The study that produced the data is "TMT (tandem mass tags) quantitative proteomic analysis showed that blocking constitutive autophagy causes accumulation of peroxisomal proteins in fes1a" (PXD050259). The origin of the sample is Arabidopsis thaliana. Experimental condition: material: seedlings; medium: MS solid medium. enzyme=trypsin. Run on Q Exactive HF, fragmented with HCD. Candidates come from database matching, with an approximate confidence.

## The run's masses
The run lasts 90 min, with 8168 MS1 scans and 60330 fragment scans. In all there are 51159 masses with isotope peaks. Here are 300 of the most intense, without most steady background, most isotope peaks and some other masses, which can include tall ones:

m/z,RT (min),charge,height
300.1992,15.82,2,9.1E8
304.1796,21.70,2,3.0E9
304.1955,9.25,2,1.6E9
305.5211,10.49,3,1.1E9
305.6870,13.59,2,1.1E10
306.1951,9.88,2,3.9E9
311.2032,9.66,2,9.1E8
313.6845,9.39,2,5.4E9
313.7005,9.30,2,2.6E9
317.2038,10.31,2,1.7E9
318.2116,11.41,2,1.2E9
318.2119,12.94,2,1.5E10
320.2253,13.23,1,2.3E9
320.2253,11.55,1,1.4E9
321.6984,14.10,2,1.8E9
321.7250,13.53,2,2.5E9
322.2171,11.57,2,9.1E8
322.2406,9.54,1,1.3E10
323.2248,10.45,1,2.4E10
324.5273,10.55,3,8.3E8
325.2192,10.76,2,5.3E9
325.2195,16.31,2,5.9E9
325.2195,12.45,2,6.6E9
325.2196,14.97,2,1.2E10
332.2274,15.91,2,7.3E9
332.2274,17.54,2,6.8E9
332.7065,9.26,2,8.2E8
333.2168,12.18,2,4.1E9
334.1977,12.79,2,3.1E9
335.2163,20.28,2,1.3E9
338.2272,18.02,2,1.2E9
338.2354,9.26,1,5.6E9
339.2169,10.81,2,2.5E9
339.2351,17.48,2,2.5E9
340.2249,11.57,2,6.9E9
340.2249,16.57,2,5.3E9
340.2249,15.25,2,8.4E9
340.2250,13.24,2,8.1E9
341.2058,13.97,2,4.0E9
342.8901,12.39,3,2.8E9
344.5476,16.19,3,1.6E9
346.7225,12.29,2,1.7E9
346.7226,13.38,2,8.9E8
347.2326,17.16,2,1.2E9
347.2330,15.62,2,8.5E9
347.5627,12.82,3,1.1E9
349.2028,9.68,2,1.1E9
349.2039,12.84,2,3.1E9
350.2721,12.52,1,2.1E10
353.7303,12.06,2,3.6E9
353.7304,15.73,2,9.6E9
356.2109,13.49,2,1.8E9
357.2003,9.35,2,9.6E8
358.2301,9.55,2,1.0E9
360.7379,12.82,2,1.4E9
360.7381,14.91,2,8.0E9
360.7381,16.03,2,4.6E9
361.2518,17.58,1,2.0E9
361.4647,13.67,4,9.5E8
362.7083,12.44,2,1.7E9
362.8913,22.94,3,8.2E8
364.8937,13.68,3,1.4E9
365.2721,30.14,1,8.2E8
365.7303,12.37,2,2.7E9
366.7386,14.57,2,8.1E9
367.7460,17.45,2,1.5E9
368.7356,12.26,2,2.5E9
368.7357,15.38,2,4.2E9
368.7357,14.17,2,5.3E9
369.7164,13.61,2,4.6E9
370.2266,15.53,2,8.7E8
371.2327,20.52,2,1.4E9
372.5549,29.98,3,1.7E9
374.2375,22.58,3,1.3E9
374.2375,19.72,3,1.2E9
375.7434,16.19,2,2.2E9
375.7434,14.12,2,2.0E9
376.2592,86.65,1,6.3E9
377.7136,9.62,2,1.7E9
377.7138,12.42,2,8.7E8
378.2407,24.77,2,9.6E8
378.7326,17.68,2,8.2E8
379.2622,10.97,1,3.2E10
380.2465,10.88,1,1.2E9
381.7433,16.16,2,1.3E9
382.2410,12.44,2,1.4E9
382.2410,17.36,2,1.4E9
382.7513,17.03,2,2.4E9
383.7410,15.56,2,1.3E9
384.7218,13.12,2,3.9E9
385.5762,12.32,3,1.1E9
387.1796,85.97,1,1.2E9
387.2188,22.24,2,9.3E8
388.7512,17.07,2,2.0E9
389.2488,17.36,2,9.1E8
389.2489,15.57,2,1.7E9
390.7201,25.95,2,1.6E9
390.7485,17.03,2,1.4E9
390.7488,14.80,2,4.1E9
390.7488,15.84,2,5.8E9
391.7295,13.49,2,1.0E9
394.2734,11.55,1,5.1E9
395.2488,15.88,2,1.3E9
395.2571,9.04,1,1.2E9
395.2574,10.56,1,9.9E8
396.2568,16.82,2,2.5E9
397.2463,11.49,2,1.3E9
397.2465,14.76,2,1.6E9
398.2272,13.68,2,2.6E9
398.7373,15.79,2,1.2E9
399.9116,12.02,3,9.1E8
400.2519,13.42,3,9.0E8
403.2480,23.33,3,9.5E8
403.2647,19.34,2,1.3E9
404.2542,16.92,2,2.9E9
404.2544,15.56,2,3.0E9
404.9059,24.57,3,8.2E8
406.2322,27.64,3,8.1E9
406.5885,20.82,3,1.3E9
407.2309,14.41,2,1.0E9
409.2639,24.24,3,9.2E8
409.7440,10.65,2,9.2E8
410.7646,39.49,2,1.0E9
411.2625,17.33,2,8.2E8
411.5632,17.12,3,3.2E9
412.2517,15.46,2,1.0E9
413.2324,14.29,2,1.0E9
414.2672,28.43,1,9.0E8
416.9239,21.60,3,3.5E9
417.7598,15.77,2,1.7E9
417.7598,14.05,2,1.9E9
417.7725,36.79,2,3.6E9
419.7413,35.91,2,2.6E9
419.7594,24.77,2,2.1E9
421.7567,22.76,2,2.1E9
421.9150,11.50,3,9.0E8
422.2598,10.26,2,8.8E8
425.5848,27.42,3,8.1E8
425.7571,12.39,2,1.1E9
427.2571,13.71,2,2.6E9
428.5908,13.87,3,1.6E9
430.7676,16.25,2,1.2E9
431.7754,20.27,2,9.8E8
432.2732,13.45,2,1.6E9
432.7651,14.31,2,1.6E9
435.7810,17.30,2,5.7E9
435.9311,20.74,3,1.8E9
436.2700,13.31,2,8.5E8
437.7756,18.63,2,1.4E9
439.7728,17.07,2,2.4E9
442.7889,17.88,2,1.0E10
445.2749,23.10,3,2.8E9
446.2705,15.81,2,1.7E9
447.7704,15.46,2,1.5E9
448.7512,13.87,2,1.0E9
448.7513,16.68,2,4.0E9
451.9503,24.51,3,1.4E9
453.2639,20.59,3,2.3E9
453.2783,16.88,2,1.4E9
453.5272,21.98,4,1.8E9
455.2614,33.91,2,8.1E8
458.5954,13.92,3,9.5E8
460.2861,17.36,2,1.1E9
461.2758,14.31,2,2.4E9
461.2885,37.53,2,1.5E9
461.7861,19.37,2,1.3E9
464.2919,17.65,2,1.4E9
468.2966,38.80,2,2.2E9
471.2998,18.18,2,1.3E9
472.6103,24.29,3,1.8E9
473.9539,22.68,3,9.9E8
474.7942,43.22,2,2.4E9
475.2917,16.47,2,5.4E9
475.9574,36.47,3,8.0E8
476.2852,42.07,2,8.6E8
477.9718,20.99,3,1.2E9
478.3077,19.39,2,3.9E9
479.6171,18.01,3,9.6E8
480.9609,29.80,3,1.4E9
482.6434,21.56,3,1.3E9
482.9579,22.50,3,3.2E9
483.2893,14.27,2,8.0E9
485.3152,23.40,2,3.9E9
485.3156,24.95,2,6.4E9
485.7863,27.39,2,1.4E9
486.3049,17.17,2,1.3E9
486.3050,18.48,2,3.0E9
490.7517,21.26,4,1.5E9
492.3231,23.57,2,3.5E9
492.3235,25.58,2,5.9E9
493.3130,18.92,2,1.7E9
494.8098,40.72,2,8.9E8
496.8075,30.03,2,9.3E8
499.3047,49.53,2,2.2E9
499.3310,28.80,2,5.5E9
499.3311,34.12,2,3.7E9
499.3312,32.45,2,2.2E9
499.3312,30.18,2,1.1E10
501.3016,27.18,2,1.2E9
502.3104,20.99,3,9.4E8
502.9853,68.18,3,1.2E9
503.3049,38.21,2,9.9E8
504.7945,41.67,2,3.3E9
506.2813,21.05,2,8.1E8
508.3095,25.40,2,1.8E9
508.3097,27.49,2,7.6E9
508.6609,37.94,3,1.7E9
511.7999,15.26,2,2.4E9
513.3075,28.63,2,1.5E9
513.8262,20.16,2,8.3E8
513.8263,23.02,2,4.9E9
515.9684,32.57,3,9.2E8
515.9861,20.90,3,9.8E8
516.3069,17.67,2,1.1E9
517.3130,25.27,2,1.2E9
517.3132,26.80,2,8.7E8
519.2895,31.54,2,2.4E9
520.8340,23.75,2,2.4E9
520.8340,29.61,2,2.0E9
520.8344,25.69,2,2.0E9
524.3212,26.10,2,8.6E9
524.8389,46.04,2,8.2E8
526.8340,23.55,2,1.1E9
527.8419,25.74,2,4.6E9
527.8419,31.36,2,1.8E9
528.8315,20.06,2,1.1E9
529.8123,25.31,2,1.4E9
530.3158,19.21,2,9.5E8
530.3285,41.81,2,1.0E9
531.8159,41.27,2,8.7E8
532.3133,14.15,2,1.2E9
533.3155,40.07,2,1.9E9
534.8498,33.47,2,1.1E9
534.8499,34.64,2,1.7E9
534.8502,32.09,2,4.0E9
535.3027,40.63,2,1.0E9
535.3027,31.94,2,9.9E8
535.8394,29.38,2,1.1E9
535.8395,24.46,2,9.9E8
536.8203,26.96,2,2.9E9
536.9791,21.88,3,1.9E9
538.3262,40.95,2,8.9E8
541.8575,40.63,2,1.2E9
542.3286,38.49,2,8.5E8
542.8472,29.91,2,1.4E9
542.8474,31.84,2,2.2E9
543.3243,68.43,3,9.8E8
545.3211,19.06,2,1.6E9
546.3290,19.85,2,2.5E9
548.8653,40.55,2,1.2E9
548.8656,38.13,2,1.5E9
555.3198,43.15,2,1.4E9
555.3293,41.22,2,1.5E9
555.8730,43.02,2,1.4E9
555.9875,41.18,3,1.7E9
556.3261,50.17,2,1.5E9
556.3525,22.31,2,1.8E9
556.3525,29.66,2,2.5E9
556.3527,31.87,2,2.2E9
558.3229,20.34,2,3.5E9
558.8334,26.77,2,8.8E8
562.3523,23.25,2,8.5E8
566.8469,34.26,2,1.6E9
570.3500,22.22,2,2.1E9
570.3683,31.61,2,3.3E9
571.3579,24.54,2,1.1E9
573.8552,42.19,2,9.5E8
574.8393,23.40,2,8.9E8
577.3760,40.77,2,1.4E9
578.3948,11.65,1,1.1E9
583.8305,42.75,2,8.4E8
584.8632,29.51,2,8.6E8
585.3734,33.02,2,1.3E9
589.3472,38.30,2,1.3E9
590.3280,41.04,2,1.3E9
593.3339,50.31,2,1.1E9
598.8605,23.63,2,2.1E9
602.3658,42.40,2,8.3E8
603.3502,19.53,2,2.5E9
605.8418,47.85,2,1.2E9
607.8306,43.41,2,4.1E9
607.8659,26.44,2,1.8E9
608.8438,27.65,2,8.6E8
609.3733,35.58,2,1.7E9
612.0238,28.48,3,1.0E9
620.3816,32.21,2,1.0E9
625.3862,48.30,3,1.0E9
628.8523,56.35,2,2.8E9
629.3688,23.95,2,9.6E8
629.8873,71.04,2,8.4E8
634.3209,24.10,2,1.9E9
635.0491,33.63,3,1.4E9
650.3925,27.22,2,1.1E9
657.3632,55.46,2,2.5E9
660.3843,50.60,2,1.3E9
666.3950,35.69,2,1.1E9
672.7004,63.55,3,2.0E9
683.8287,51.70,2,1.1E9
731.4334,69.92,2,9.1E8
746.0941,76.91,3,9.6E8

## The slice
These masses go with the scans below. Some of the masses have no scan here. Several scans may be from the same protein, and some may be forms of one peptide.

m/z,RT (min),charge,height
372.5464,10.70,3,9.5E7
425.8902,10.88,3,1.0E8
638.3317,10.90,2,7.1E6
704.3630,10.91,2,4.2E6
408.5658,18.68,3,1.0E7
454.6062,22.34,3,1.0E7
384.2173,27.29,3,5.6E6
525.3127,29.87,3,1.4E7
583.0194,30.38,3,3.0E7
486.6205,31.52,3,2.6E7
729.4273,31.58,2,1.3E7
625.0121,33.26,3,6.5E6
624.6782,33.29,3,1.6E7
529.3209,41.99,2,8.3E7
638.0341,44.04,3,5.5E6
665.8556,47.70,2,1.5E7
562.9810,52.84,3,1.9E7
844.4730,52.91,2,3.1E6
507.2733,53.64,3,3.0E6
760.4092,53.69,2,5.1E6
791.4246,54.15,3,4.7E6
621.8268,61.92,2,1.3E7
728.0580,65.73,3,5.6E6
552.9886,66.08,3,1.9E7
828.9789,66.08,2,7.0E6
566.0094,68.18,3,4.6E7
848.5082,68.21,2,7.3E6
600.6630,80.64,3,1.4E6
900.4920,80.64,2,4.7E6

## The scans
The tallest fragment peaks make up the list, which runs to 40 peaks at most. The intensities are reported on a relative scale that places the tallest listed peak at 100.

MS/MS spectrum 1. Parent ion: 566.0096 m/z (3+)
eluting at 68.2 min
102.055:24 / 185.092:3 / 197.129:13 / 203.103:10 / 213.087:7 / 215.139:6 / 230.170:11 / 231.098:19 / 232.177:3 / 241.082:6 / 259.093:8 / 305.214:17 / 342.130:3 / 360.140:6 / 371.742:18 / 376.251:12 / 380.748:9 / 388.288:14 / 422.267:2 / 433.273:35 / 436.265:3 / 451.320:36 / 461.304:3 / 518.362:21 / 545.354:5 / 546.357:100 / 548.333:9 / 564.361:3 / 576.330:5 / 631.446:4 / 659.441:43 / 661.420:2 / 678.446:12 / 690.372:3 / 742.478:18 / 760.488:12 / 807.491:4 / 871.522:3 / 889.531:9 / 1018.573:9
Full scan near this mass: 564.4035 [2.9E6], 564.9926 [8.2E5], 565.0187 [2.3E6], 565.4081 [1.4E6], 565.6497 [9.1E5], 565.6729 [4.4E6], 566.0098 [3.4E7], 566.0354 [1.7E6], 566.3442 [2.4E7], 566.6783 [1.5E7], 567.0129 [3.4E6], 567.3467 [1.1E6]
Marked peaks:
451.32: y1 +K(+304.21)
678.45: y3 +LN
807.49: y4 +E
376.25: b1 +(+304.21)-A
433.27: b2 +G
546.36: b3 +I
659.44: b4 +I
760.49: b5 +T
889.53: b6 +E
1018.57: b7 +E
548.33: y2-NH3
661.42: y3-NH3
742.48: b5-H2O
871.52: b6-H2O
518.36: a3
631.45: a4
197.13: internal IT-H2O
203.10: internal TE-CO
213.09: internal TE-H2O
215.14: internal IT
231.10: internal TE
241.08: internal EE-H2O
259.09: internal EE
342.13: internal TEE-H2O
360.14: internal TEE
102.06: imm E
305.21: tag ion
Possible identities:
* (+304.21)-AGIITEELNK(+304.21) (prob. 99%)

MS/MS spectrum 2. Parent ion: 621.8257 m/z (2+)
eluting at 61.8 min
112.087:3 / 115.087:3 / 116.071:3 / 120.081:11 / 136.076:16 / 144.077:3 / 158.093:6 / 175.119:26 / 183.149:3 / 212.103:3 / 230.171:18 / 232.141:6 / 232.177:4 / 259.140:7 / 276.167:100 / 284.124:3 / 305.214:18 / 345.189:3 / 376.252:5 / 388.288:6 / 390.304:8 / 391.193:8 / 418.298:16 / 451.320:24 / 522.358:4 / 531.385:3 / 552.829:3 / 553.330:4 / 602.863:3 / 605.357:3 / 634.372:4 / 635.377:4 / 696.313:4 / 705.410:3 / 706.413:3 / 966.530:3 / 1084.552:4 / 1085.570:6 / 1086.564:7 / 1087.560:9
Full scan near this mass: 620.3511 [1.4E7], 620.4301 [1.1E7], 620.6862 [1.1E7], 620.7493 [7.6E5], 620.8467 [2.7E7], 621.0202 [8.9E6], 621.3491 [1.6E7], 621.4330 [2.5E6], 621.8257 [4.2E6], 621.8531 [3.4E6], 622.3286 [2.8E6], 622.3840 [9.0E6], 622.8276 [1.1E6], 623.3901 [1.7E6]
Marked peaks:
175.12: y1 +R
696.31: y6
418.30: b1 +(+304.21)-L
158.09: y1-NH3
390.30: a1
112.09: imm R-NH3
120.08: imm F
305.21: tag ion
Possible identities:
* (+304.21)-LEAMGFDR (prob. 90%)

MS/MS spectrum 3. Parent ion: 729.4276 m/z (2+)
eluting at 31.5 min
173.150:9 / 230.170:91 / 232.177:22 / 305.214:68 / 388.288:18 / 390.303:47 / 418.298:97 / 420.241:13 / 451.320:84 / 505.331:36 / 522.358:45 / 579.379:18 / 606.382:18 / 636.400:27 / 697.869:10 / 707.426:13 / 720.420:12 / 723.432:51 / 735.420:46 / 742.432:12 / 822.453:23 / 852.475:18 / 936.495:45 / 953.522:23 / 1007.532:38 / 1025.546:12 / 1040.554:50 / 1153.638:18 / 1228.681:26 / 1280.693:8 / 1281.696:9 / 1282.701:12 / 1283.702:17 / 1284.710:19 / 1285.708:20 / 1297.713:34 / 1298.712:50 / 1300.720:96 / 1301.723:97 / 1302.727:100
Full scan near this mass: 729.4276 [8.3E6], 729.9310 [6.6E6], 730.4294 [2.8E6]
Marked peaks:
451.32: y1 +K(+304.21)
522.36: y2 +A
636.40: y3 +N
723.43: y4 +S
852.48: y5 +E
953.52: y6 +T
1040.55: y7 +S
418.30: b1 +(+304.21)-L
505.33: b2 +S
606.38: b3 +T
735.42: b4 +E
822.45: b5 +S
936.50: b6 +N
1007.53: b7 +A
390.30: a1
707.43: a4
720.42: precursor-H2O++
305.21: tag ion
Possible identities:
* (+304.21)-LSTESNAK(+304.21) (prob. 99%)

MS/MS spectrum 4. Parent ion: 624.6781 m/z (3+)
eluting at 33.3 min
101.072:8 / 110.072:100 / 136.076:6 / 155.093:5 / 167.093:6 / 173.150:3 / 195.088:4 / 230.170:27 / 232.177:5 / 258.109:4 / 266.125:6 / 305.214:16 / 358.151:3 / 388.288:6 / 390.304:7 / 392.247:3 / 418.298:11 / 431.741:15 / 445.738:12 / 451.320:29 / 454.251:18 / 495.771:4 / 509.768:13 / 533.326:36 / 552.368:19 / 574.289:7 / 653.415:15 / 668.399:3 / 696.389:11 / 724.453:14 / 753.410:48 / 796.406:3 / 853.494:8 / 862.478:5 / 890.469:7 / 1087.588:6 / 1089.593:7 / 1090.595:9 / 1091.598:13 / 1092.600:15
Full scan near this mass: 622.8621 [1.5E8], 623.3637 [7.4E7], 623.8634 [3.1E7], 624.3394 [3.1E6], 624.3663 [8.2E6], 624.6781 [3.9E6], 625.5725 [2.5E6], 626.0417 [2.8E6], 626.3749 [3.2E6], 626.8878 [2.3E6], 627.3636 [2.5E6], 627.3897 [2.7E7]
Marked peaks:
451.32: y1 +K(+304.21)
552.37: y2 +T
653.42: y3 +T
724.45: y4 +A
853.49: y5 +E
418.30: b1 +(+304.21)-I
533.33: b2 +D
696.39: b3 +Y
753.41: b4 +G
890.47: b5 +H
445.74: b5++
509.77: b6++ +Q
574.29: b7++ +E
390.30: a1
668.40: a3
862.48: a5
167.09: internal GH-CO
195.09: internal GH
258.11: internal QE
266.13: internal HQ
358.15: internal YGH
101.07: imm Q
110.07: imm H
136.08: imm Y
305.21: tag ion
Possible identities:
* (+304.21)-IDYGHQEATTK(+304.21) at M+1 (prob. 99%)

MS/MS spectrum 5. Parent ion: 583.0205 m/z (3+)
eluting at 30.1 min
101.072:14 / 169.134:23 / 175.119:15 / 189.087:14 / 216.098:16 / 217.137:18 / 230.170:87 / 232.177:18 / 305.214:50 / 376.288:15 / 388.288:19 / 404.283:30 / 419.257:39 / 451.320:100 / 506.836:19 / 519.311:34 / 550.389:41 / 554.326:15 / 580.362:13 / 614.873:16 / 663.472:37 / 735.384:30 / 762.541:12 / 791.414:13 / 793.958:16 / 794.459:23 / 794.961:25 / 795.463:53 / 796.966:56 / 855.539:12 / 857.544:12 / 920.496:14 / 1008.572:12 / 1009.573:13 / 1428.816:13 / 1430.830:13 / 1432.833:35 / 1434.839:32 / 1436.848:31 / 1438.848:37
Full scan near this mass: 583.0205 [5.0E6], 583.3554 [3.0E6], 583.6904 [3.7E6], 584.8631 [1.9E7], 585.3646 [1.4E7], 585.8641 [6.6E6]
Marked peaks:
451.32: y1 +K(+304.21)
580.36: y2 +E
506.84: y3++ +K(+304.21)
614.87: y5++ +TD
404.28: b1 +(+304.21)-V
519.31: b2 +D
735.38: b4 +TD
376.29: a1
305.21: tag ion
Possible identities:
* (+304.21)-VDTDK(+304.21)EK(+304.21) (prob. 99%)

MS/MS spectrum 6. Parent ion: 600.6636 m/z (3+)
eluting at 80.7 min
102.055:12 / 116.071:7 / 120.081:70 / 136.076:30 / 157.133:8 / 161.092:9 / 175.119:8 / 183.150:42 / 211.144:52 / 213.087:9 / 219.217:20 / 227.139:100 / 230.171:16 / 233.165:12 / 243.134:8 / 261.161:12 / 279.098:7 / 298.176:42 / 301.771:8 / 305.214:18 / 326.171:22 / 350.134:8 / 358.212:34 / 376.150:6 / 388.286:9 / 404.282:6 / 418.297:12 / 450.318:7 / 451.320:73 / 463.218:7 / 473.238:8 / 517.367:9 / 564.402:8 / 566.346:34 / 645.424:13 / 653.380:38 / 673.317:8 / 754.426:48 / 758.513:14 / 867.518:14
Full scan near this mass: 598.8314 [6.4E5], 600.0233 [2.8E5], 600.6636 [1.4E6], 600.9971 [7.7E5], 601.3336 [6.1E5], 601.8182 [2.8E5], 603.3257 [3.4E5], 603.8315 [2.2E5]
Marked peaks:
451.32: y1 +K(+304.21)
566.35: y2 +D
653.38: y3 +S
754.43: y4 +T
867.52: y5 +I
227.14: b2 +(+42.01)-AL
298.18: b3 +A
673.32: b6 +YDP
183.15: internal PL-CO
211.14: internal PL
213.09: internal DP
233.17: internal LF-CO
261.16: internal LF
279.10: internal YD
326.17: internal DPL
350.13: internal AYD
358.21: internal PLF
376.15: internal YDP
463.22: internal LAYD
473.24: internal DPLF
120.08: imm F
136.08: imm Y
305.21: tag ion
Possible identities:
* (+42.01)-ALAYDPLFITSDK(+304.21) (prob. 99%)

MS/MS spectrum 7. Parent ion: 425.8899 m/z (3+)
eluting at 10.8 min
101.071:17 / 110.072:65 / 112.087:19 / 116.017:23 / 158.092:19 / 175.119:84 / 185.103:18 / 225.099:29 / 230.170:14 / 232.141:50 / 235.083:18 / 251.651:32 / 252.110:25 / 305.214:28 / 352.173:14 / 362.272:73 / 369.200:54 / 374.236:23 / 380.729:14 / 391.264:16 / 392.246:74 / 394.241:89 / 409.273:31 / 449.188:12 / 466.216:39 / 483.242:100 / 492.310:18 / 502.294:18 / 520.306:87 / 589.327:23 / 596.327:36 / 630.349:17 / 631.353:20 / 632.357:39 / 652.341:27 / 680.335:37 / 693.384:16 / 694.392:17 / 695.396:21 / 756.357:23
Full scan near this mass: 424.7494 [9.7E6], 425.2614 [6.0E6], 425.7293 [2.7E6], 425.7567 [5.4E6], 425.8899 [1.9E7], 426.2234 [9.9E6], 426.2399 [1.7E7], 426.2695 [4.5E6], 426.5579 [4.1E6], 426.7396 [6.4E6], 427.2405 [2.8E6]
Marked peaks:
175.12: y1 +R
232.14: y2 +G
369.20: y3 +H
185.10: y3++
483.24: y4 +N
596.33: y5 +I
756.36: y6 +C(+57.02)
392.25: b1 +(+304.21)-S
520.31: b2 +Q
680.34: b3 +C(+57.02)
158.09: y1-NH3
352.17: y3-NH3
466.22: y4-NH3
502.29: b2-H2O
492.31: a2
652.34: a3
252.11: internal NH
101.07: imm Q
110.07: imm H
112.09: imm R-NH3
305.21: tag ion
Possible identities:
* (+304.21)-SQC(+57.02)INHGR (prob. 99%)

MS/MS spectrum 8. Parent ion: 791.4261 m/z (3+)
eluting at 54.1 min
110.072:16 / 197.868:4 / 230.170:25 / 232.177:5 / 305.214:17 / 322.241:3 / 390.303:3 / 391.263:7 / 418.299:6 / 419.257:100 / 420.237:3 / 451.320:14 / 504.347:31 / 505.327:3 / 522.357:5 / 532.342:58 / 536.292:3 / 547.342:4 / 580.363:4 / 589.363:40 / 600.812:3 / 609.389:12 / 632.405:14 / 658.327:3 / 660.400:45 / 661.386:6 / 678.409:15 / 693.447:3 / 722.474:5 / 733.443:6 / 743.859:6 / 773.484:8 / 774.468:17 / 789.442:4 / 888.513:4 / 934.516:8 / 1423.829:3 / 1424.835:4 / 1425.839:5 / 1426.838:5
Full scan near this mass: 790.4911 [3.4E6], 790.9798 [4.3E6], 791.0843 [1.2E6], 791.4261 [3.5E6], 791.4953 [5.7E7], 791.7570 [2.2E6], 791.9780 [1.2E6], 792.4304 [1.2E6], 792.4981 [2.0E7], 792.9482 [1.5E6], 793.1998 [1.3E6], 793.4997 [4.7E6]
Marked peaks:
451.32: y1 +K(+304.21)
522.36: y2 +A
609.39: y3 +S
722.47: y4 +I
505.33: b2 +(+304.21)-SL
733.44: b4 +LD
934.52: b6 +SN
536.29: b7++ +H
600.81: b8++ +E
658.33: b9++ +D
743.86: b11++ +GN
504.35: y2-H2O
110.07: imm H
305.21: tag ion
Possible identities:
* (+304.21)-SLLDSNHEDGNYISAK(+304.21) at M+1 (prob. 90%)

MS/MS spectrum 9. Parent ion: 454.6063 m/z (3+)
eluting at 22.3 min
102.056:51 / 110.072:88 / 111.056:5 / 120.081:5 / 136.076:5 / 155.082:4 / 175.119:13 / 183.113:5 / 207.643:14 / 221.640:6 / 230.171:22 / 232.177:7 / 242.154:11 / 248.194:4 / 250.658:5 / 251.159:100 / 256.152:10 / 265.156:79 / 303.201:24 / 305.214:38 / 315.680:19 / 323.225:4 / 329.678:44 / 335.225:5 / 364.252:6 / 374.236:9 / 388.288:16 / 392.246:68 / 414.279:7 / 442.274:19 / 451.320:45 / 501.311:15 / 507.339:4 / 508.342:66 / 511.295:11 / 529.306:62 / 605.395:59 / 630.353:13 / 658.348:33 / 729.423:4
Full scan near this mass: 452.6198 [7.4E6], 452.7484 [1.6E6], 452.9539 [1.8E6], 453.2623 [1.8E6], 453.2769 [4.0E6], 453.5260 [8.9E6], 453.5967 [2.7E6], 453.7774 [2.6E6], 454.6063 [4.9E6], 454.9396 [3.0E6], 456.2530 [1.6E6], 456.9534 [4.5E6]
Marked peaks:
451.32: y1 +K(+304.21)
508.34: y2 +G
605.40: y3 +P
303.20: y3++
392.25: b1 +(+304.21)-S
529.31: b2 +H
265.16: b2++
658.35: b3 +E
329.68: b3++
511.30: b2-H2O
256.15: b2-H2O++
364.25: a1
501.31: a2
630.35: a3
155.08: internal PG
102.06: imm E
110.07: imm H
305.21: tag ion
Possible identities:
* (+304.21)-SHEVPGK(+304.21) (prob. 99%)

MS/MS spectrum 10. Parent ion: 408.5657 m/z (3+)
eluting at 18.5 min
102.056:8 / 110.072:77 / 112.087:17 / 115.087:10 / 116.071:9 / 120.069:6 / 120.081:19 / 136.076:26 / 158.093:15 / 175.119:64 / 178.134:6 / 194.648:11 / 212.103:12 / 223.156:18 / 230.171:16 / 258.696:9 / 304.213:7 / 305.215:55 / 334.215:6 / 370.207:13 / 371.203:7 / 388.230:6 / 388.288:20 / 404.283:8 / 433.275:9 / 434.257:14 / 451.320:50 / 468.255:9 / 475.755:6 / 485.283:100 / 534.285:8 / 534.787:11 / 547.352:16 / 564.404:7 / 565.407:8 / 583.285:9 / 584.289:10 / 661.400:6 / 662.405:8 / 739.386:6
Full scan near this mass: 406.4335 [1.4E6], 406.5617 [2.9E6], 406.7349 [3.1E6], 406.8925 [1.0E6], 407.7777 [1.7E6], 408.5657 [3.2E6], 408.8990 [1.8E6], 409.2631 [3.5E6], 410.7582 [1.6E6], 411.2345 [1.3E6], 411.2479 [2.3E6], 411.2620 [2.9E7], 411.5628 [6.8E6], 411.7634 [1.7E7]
Marked peaks:
175.12: y1 +R
388.23: y3 +NV
485.28: y4 +P
370.21: b3++ +(+304.21)-YRD
475.76: b5++ +PN
158.09: y1-NH3
371.20: y3-NH3
468.26: y4-NH3
583.29: y5-NH3
739.39: y6-NH3
112.09: imm R-NH3
136.08: imm Y
305.22: tag ion
Possible identities:
* (+304.21)-YRDPNVR (prob. 99%)

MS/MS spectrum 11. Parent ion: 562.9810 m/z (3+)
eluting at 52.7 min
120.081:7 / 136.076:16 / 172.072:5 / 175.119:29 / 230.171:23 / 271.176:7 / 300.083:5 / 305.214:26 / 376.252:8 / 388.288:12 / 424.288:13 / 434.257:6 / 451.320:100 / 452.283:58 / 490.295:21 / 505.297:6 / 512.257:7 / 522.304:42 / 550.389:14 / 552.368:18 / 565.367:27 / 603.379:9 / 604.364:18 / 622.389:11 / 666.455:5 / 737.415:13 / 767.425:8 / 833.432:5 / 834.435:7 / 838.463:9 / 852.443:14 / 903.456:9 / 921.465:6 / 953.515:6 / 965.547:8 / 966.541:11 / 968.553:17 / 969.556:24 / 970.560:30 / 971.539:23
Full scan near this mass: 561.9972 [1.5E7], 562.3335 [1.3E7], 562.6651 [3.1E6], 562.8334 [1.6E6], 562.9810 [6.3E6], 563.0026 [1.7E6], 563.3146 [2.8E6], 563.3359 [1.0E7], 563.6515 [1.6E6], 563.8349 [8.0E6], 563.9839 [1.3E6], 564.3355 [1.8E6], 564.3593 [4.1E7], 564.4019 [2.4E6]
Marked peaks:
451.32: y1 +K(+304.21)
550.39: y2 +V
452.28: b1 +(+304.21)-F
565.37: b2 +I
622.39: b3 +G
737.42: b4 +D
852.44: b5 +D
834.44: b5-H2O
424.29: a1
120.08: imm F
305.21: tag ion
Possible identities:
* (+304.21)-FIGDDNGNVK(+304.21) (prob. 99%)

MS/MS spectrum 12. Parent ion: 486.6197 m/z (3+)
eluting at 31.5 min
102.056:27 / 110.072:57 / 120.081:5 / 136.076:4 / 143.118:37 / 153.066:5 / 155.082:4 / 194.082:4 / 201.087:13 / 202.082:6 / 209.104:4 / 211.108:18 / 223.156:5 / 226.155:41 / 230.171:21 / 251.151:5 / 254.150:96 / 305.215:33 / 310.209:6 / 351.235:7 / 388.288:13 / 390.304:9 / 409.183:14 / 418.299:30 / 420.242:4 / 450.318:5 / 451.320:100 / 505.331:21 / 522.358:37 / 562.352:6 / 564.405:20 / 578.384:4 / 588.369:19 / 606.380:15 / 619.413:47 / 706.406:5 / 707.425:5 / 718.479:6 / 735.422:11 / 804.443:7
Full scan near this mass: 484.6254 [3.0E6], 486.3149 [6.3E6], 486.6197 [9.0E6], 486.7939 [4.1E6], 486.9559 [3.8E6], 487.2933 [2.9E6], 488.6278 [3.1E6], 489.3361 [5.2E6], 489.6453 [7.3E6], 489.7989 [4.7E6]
The same neutral mass as scan 3, in a different charge state and at about the same time. Recurring here: that scan's b1, b2, b3, b4, y1 and y2.
Marked peaks:
451.32: y1 +K(+304.21)
522.36: y2 +A
418.30: b1 +(+304.21)-L
505.33: b2 +S
606.38: b3 +T
735.42: b4 +E
706.41: y4-NH3
588.37: b3-H2O
804.44: b5-H2O
390.30: a1
578.38: a3
707.43: a4
102.06: imm E
305.22: tag ion
Possible identities:
* (+304.21)-LSTESNAK(+304.21) (prob. 99%)

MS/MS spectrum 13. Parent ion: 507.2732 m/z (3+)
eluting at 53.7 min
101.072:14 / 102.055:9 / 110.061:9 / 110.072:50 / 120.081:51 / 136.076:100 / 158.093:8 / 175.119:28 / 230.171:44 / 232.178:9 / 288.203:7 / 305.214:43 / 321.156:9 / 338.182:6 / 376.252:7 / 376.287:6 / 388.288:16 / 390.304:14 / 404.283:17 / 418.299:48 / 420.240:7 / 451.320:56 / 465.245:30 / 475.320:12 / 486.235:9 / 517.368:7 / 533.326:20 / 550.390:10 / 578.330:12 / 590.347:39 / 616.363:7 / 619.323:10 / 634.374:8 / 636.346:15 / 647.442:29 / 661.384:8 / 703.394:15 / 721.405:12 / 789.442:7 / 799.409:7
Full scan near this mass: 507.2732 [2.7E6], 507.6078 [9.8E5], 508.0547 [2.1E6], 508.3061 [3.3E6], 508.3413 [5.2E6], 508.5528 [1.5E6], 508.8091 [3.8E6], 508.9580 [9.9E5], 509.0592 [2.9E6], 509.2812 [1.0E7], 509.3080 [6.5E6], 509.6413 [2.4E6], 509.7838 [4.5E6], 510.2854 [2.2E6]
Marked peaks:
175.12: y1 +R
338.18: y2 +Y
636.35: y5 +QGI
799.41: y6 +Y
418.30: b1 +(+304.21)-I
533.33: b2 +D
634.37: b3 +T
721.41: b4 +S
158.09: y1-NH3
321.16: y2-NH3
619.32: y5-NH3
616.36: b3-H2O
703.39: b4-H2O
390.30: a1
101.07: imm Q
136.08: imm Y
305.21: tag ion
Possible identities:
* (+304.21)-IDTSYQGIYR (prob. 99%)

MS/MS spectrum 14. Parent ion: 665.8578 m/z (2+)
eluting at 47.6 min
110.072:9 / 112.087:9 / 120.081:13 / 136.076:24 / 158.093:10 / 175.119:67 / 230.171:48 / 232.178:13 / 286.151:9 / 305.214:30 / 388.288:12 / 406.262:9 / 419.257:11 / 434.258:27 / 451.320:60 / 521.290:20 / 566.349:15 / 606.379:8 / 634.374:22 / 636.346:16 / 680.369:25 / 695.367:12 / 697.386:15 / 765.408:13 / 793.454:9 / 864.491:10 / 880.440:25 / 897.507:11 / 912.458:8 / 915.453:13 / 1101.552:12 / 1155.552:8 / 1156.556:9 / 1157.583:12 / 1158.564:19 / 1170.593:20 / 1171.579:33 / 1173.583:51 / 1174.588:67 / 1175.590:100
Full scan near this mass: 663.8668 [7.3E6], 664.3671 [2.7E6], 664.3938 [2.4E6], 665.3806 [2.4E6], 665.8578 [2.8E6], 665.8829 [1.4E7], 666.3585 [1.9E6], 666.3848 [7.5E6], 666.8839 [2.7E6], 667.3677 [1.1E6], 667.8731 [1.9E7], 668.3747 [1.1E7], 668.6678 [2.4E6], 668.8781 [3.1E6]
Marked peaks:
175.12: y1 +R
912.46: y8
419.26: b1 +(+304.21)-N
680.37: b4 +GGF
793.45: b5 +I
864.49: b6 +A
158.09: y1-NH3
286.15: y2-H2O
112.09: imm R-NH3
120.08: imm F
136.08: imm Y
305.21: tag ion
Possible identities:
* (+304.21)-NGGFIAYER (prob. 90%)

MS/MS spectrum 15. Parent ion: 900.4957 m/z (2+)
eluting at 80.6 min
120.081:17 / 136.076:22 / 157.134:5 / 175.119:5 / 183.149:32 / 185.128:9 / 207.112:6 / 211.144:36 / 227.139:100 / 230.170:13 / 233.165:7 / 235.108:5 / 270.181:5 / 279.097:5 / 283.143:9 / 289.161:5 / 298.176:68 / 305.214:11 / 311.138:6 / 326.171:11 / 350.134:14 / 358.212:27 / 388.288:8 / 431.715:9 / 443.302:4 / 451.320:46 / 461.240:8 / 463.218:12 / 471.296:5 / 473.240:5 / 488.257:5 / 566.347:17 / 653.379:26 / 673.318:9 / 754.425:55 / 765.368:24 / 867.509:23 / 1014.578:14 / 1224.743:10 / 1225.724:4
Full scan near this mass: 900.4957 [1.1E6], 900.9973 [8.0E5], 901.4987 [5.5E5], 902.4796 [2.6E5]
The same neutral mass as scan 6, in a different charge state and at about the same time. The peaks in common include scan 6's b2, b3, b6, y1, y2, y3, y4 and y5.
Marked peaks:
451.32: y1 +K(+304.21)
566.35: y2 +D
653.38: y3 +S
754.43: y4 +T
867.51: y5 +I
1014.58: y6 +F
227.14: b2 +(+42.01)-AL
298.18: b3 +A
461.24: b4 +Y
673.32: b6 +DP
270.18: a3
157.13: internal LA-CO
183.15: internal PL-CO
185.13: internal LA
207.11: internal AY-CO
211.14: internal PL
235.11: internal AY
279.10: internal YD
326.17: internal DPL
350.13: internal AYD
358.21: internal PLF
463.22: internal LAYD
471.30: internal PLFI
473.24: internal DPLF
120.08: imm F
136.08: imm Y
305.21: tag ion
Possible identities:
* (+42.01)-ALAYDPLFITSDK(+304.21) (prob. 99%)

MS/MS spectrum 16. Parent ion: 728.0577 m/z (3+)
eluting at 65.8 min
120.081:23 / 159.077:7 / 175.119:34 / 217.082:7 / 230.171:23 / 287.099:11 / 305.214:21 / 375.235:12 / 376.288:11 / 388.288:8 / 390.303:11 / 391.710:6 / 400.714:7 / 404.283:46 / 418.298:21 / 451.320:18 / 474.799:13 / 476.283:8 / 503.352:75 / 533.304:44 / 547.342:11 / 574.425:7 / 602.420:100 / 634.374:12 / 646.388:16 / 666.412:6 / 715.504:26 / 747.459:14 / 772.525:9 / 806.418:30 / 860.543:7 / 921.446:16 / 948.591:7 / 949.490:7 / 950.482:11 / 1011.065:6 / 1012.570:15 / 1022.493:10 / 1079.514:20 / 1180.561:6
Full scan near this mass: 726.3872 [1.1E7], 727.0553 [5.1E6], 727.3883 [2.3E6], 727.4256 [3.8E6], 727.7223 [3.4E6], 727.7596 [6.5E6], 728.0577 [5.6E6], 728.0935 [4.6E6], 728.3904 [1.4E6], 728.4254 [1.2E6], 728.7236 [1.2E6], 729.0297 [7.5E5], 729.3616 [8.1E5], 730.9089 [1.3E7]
Marked peaks:
175.12: y1 +R
375.24: y3 +SI
476.28: y4 +T
533.30: y5 +G
646.39: y6 +I
806.42: y7 +C(+57.02)
921.45: y8 +D
1022.49: y9 +T
1079.51: y10 +G
1180.56: y11 +T
404.28: b1 +(+304.21)-V
503.35: b2 +V
602.42: b3 +V
715.50: b4 +I
772.53: b5 +G
376.29: a1
574.43: a3
159.08: internal TG
217.08: internal DT
287.10: internal GGGD
305.21: tag ion
Possible identities:
* (+304.21)-VVVIGGGDTGTDC(+57.02)IGTSIR at M+1 (prob. 99%)

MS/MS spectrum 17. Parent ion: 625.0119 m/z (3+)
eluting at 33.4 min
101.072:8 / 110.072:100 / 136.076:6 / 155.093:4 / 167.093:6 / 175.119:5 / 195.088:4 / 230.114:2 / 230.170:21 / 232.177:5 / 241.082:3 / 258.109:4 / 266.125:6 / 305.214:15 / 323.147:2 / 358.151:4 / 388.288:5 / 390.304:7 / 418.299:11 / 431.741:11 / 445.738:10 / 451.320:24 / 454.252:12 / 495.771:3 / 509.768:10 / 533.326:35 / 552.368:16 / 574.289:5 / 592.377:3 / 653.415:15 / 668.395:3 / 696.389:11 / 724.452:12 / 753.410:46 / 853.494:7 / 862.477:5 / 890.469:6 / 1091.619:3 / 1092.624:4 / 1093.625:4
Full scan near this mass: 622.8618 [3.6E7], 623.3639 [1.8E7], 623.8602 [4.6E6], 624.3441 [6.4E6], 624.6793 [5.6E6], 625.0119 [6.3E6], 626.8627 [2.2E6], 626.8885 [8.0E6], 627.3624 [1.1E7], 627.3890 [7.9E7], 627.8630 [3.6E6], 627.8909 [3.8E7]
Marked peaks:
451.32: y1 +K(+304.21)
552.37: y2 +T
653.42: y3 +T
724.45: y4 +A
853.49: y5 +E
418.30: b1 +(+304.21)-I
533.33: b2 +D
696.39: b3 +Y
753.41: b4 +G
890.47: b5 +H
445.74: b5++
509.77: b6++ +Q
574.29: b7++ +E
390.30: a1
668.40: a3
862.48: a5
167.09: internal GH-CO
195.09: internal GH
230.11: internal QE-CO
258.11: internal QE
266.13: internal HQ
323.15: internal GHQ
358.15: internal YGH
101.07: imm Q
110.07: imm H
136.08: imm Y
305.21: tag ion
Possible identities:
* (+304.21)-IDYGHQEATTK(+304.21) at M+2 (prob. 99%)

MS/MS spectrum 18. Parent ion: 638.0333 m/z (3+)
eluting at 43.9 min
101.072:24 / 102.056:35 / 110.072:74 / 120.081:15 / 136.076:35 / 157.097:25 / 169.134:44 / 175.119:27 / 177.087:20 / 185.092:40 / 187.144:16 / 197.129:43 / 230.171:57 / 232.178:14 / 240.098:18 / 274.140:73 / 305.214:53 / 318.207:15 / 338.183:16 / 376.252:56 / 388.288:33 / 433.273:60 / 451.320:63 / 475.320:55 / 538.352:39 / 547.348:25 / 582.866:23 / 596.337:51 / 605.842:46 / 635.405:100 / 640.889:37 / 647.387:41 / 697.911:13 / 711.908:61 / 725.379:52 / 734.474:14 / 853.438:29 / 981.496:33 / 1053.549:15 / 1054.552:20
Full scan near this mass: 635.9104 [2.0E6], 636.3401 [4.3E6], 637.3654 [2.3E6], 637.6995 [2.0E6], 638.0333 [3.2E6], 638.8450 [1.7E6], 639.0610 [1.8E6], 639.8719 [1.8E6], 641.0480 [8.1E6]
Marked peaks:
177.09: y2 +SA
274.14: y3 +P
547.35: b5++
582.87: b6++ +A
647.39: b7++ +E
711.91: b8++ +E
102.06: imm E
305.21: tag ion
Possible identities:
* (+304.21)-K(+304.21)TPSAAEEITPSA at M+2 (prob. 99%)

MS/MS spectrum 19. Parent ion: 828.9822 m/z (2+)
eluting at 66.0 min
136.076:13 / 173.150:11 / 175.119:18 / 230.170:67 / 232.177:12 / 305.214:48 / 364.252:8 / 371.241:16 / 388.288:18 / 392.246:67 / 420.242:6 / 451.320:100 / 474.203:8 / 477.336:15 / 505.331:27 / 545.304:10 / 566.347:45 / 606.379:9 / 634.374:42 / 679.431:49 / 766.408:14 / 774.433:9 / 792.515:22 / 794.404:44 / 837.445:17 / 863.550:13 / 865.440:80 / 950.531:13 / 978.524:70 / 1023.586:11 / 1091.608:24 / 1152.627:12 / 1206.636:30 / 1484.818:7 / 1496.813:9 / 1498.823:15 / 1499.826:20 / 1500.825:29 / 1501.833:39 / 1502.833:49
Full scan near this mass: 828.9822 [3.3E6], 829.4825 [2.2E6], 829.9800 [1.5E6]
Marked peaks:
451.32: y1 +K(+304.21)
566.35: y2 +D
679.43: y3 +I
792.52: y4 +I
863.55: y5 +A
1023.59: y6 +C(+57.02)
1152.63: y7 +E
392.25: b1 +(+304.21)-S
505.33: b2 +I
634.37: b3 +E
794.40: b4 +C(+57.02)
865.44: b5 +A
978.52: b6 +I
1091.61: b7 +I
1206.64: b8 +D
364.25: a1
477.34: a2
606.38: a3
766.41: a4
837.45: a5
950.53: a6
474.20: internal IEC(+57.02)A
305.21: tag ion
Possible identities:
* (+304.21)-SIEC(+57.02)AIIDK(+304.21) (prob. 99%)

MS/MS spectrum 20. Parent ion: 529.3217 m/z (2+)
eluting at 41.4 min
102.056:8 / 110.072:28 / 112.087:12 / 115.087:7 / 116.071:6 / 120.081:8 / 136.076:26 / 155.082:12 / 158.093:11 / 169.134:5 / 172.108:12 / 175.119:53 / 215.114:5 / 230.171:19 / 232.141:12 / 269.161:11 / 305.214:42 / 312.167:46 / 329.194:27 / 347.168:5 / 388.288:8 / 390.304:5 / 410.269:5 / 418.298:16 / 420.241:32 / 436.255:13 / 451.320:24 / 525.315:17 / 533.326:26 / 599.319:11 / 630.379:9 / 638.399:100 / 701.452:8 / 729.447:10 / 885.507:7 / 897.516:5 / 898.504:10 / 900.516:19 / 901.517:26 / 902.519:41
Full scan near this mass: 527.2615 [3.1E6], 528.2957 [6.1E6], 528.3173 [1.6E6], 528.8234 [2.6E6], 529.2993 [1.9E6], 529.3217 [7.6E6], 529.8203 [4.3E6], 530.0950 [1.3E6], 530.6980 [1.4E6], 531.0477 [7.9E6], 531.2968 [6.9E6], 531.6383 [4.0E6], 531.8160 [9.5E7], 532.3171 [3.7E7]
Marked peaks:
175.12: y1 +R
232.14: y2 +G
329.19: y3 +P
525.32: y5 +PV
638.40: y6 +L
420.24: b1 +(+304.21)-D
533.33: b2 +L
630.38: b3 +P
729.45: b4 +V
158.09: y1-NH3
215.11: y2-NH3
312.17: y3-NH3
701.45: a4
155.08: internal PG
112.09: imm R-NH3
305.21: tag ion
Possible identities:
* (+304.21)-DLPVPGR (prob. 99%)

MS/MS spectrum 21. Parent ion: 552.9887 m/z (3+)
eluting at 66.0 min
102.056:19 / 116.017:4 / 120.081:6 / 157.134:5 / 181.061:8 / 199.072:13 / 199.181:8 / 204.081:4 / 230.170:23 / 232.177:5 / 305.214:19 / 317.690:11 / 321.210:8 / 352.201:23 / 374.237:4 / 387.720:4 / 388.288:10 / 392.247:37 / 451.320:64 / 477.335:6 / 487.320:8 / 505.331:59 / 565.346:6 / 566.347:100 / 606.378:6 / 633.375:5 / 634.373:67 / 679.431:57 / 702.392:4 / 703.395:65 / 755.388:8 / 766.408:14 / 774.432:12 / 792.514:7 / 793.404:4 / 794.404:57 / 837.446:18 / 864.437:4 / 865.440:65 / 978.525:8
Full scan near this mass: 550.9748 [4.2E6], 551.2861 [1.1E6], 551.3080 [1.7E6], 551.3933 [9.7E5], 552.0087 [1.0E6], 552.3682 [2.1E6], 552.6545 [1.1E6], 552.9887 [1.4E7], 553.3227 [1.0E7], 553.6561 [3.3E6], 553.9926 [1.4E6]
Same neutral mass as scan 19, at another charge and at about the same time. Recurring here: scan 19's b3, b4, b5, b6, y1, y2, y3 and y4.
Marked peaks:
451.32: y1 +K(+304.21)
566.35: y2 +D
679.43: y3 +I
792.51: y4 +I
392.25: b1 +(+304.21)-S
505.33: b2 +I
634.37: b3 +E
794.40: b4 +C(+57.02)
865.44: b5 +A
978.53: b6 +I
487.32: b2-H2O
477.34: a2
606.38: a3
766.41: a4
837.45: a5
102.06: imm E
305.21: tag ion
Possible identities:
* (+304.21)-SIEC(+57.02)AIIDK(+304.21) (prob. 99%)

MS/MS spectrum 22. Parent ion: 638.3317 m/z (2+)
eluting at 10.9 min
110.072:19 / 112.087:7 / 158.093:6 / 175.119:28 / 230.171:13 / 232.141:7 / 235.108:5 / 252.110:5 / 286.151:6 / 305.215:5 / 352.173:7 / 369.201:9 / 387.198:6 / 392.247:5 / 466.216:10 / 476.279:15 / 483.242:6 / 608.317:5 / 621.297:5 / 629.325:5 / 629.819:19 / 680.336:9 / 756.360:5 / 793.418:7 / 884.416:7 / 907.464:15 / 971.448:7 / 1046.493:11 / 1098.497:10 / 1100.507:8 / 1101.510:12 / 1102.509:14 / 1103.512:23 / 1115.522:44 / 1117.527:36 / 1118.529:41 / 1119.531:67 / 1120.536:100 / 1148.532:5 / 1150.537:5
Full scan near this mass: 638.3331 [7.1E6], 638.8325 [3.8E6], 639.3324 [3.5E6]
The same neutral mass as scan 7, at another charge and at about the same time. Shared peaks include that scan's b1, b3, y1, y2, y3, y4 and y6.
Marked peaks:
175.12: y1 +R
232.14: y2 +G
369.20: y3 +H
483.24: y4 +N
756.36: y6 +C(+57.02)I
884.42: y7 +Q
392.25: b1 +(+304.21)-S
680.34: b3 +QC(+57.02)
793.42: b4 +I
907.46: b5 +N
158.09: y1-NH3
352.17: y3-NH3
466.22: y4-NH3
629.33: precursor-H2O++
629.82: precursor-NH3++
110.07: imm H
112.09: imm R-NH3
305.22: tag ion
Possible identities:
* (+304.21)-SQC(+57.02)INHGR (prob. 99%)

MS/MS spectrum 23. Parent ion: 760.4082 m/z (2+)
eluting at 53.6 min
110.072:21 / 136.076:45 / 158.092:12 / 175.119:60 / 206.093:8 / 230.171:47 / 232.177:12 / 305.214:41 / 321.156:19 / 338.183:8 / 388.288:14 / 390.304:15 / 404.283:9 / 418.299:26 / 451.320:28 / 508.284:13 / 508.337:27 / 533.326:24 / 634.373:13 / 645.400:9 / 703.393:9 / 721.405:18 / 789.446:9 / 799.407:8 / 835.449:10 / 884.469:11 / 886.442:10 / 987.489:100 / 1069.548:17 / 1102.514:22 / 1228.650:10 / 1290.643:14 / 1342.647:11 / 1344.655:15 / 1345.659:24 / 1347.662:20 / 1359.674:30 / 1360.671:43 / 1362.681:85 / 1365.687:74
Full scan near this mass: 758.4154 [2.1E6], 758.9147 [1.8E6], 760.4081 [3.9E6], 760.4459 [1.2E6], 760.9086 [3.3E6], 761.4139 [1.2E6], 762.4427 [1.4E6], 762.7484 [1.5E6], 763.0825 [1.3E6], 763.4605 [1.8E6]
The same neutral mass as scan 13, in a different charge state and at about the same time. The peaks in common include scan 13's b1, b2, b3, b4, y1, y2 and y6.
Marked peaks:
175.12: y1 +R
338.18: y2 +Y
508.28: y4 +GI
799.41: y6 +YQ
886.44: y7 +S
987.49: y8 +T
1102.51: y9 +D
418.30: b1 +(+304.21)-I
533.33: b2 +D
634.37: b3 +T
721.41: b4 +S
884.47: b5 +Y
1069.55: b7 +QG
158.09: y1-NH3
321.16: y2-NH3
703.39: b4-H2O
390.30: a1
136.08: imm Y
305.21: tag ion
Possible identities:
* (+304.21)-IDTSYQGIYR (prob. 99%)

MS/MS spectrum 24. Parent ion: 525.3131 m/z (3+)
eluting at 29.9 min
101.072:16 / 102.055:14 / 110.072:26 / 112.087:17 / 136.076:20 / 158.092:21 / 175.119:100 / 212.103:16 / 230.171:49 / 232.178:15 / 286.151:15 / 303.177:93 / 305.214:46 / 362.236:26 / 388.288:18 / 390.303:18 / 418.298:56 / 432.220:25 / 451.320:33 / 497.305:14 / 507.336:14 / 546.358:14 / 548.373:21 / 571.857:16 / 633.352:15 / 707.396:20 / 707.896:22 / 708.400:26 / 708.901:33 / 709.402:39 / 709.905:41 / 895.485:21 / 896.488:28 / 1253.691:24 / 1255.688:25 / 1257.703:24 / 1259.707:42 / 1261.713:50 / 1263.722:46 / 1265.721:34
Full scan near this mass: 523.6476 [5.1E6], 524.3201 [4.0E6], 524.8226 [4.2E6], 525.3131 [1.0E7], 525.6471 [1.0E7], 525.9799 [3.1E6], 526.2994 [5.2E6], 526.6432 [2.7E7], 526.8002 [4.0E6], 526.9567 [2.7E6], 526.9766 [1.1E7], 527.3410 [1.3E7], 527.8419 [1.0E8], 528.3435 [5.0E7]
Marked peaks:
175.12: y1 +R
303.18: y2 +Q
432.22: y3 +E
418.30: b1 +(+304.21)-I
507.34: b3++ +YK(+304.21)
571.86: b4++ +E
158.09: y1-NH3
286.15: y2-NH3
390.30: a1
101.07: imm Q
102.06: imm E
112.09: imm R-NH3
136.08: imm Y
305.21: tag ion
Possible identities:
* (+304.21)-IYK(+304.21)EEQR (prob. 99%)

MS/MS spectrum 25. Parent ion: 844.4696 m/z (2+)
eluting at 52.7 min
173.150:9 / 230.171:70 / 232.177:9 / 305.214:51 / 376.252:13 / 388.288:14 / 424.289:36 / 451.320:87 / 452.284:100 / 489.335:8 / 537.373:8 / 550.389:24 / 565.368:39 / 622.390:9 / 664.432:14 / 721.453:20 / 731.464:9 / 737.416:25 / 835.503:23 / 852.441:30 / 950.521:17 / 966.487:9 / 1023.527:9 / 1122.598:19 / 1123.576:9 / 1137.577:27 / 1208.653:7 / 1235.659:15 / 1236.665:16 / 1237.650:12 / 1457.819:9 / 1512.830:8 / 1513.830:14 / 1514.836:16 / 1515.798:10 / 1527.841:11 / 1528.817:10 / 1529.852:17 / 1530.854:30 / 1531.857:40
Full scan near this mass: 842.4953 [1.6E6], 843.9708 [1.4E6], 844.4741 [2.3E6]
Marked peaks:
451.32: y1 +K(+304.21)
550.39: y2 +V
664.43: y3 +N
721.45: y4 +G
835.50: y5 +N
950.52: y6 +D
1235.66: y9 +IGD
452.28: b1 +(+304.21)-F
565.37: b2 +I
622.39: b3 +G
737.42: b4 +D
852.44: b5 +D
966.49: b6 +N
424.29: a1
537.37: a2
305.21: tag ion
1236.67: y9 iso1
Possible identities:
* (+304.21)-FIGDDNGNVK(+304.21) at M+1 (prob. 99%)

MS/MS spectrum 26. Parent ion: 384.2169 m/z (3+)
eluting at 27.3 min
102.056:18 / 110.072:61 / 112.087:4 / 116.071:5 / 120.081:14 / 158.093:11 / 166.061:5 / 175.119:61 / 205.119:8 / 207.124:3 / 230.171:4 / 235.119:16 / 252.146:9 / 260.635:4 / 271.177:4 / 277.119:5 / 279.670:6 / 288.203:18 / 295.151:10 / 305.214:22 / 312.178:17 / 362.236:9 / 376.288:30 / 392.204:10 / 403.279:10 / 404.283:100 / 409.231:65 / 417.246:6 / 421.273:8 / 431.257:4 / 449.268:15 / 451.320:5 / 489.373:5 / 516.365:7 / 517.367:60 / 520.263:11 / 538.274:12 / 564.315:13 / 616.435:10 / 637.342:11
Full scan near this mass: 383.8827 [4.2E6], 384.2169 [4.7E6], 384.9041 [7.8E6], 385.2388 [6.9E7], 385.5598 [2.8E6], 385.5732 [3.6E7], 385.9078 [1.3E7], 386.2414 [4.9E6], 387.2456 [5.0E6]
Marked peaks:
175.12: y1 +R
288.20: y2 +I
417.25: y3 +E
564.32: y4 +F
362.24: b1 +(+304.21)-G
449.27: b2 +S
158.09: y1-NH3
271.18: y2-NH3
431.26: b2-H2O
421.27: a2
102.06: imm E
110.07: imm H
112.09: imm R-NH3
120.08: imm F
305.21: tag ion
Possible identities:
* (+304.21)-GSHFEIR at M+1 (prob. 99%)

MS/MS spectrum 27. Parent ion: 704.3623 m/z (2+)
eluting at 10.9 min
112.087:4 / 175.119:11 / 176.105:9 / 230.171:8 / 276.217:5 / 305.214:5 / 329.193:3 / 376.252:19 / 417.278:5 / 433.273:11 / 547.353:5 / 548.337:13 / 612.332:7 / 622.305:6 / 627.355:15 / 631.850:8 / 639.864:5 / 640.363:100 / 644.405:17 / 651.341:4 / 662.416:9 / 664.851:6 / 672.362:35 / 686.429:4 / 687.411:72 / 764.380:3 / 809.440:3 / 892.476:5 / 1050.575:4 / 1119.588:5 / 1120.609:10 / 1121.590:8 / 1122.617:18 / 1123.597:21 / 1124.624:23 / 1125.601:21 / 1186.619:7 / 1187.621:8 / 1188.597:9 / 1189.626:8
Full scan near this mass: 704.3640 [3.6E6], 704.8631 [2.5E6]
Marked peaks:
175.12: y1 +R
809.44: y6
892.48: y7-CH4SO
672.36: precursor-CH4SO++
112.09: imm R-NH3
305.21: tag ion
Possible identities:
* (+304.21)-M(+15.99)M(+15.99)IQQHQR (prob. 90%)

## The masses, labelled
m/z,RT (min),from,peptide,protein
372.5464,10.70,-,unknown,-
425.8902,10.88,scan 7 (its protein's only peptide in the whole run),(+304.21)-SQC(+57.02)INHGR,hypothetical protein (A0A7G2EYX9) (or a close relative) (rests on one peptide)
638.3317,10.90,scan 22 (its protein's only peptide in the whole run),(+304.21)-SQC(+57.02)INHGR,hypothetical protein (A0A7G2EYX9) (or a close relative) (rests on one peptide)
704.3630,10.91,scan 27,(+304.21)-M(+15.99)M(+15.99)IQQHQR,GLT1
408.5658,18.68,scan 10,(+304.21)-YRDPNVR,GLT1
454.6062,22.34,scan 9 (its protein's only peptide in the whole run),(+304.21)-SHEVPGK(+304.21),RDM16 (rests on one peptide)
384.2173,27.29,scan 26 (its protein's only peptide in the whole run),(+304.21)-GSHFEIR at M+1,RAD23A (or a close relative) (rests on one peptide)
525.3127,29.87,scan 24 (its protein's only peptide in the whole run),(+304.21)-IYK(+304.21)EEQR,At2g47690 (or a close relative) (rests on one peptide)
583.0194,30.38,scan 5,(+304.21)-VDTDK(+304.21)EK(+304.21),GrpE protein homolog (A0A5S9WM58)
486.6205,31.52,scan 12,(+304.21)-LSTESNAK(+304.21),GrpE protein homolog (A0A5S9WM58)
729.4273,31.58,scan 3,(+304.21)-LSTESNAK(+304.21),GrpE protein homolog (A0A5S9WM58)
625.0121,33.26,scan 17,(+304.21)-IDYGHQEATTK(+304.21) at M+2,GLT1
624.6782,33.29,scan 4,(+304.21)-IDYGHQEATTK(+304.21) at M+1,GLT1
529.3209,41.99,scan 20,(+304.21)-DLPVPGR,GLT1
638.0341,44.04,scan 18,(+304.21)-K(+304.21)TPSAAEEITPSA at M+2,GrpE protein homolog (A0A5S9WM58)
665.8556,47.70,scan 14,(+304.21)-NGGFIAYER,GLT1
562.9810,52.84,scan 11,(+304.21)-FIGDDNGNVK(+304.21),GLT1
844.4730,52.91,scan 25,(+304.21)-FIGDDNGNVK(+304.21) at M+1,GLT1
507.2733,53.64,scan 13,(+304.21)-IDTSYQGIYR,GrpE protein homolog (A0A5S9WM58)
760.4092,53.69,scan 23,(+304.21)-IDTSYQGIYR,GrpE protein homolog (A0A5S9WM58)
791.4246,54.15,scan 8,(+304.21)-SLLDSNHEDGNYISAK(+304.21) at M+1,GLT1
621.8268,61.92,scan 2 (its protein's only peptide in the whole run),(+304.21)-LEAMGFDR,RAD23A (or a close relative) (rests on one peptide)
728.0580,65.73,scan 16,(+304.21)-VVVIGGGDTGTDC(+57.02)IGTSIR at M+1,GLT1
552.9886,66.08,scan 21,(+304.21)-SIEC(+57.02)AIIDK(+304.21),GLT1
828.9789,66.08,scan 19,(+304.21)-SIEC(+57.02)AIIDK(+304.21),GLT1
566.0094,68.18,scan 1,(+304.21)-AGIITEELNK(+304.21),GrpE protein homolog (A0A5S9WM58)
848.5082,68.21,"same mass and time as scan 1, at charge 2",(+304.21)-AGIITEELNK(+304.21),GrpE protein homolog (A0A5S9WM58)
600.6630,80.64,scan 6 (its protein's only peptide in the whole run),(+42.01)-ALAYDPLFITSDK(+304.21),RPI2 (rests on one peptide)
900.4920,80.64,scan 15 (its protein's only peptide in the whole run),(+42.01)-ALAYDPLFITSDK(+304.21),RPI2 (rests on one peptide)

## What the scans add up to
- Scans 1, 3, 5, 12, 13, 18 and 23: 5 peptides of GrpE protein homolog (C24_LOCUS3506, A0A5S9WM58). These scans cover residues 148-155, 178-184, 186-195, 234-243 and 267-279 of its 279 residues.
- Scans 2 and 26: 2 peptides of Probable ubiquitin receptor RAD23a (RAD23A, Q84L32). These scans cover residues 10-16 and 331-338 of its 368 residues. Each could also come from a close relative.
- Scans 4, 8, 10, 11, 14, 16, 17, 19, 20, 21, 25 and 27: 9 peptides of Glutamate synthase 1 [NADH], chloroplastic (GLT1, Q9LV03). These scans cover residues 1593-1600, 1702-1710, 1715-1721, 1820-1828, 1948-1954, 1972-1987, 1991-2009, 2043-2053 and 2068-2077 of its 2208 residues.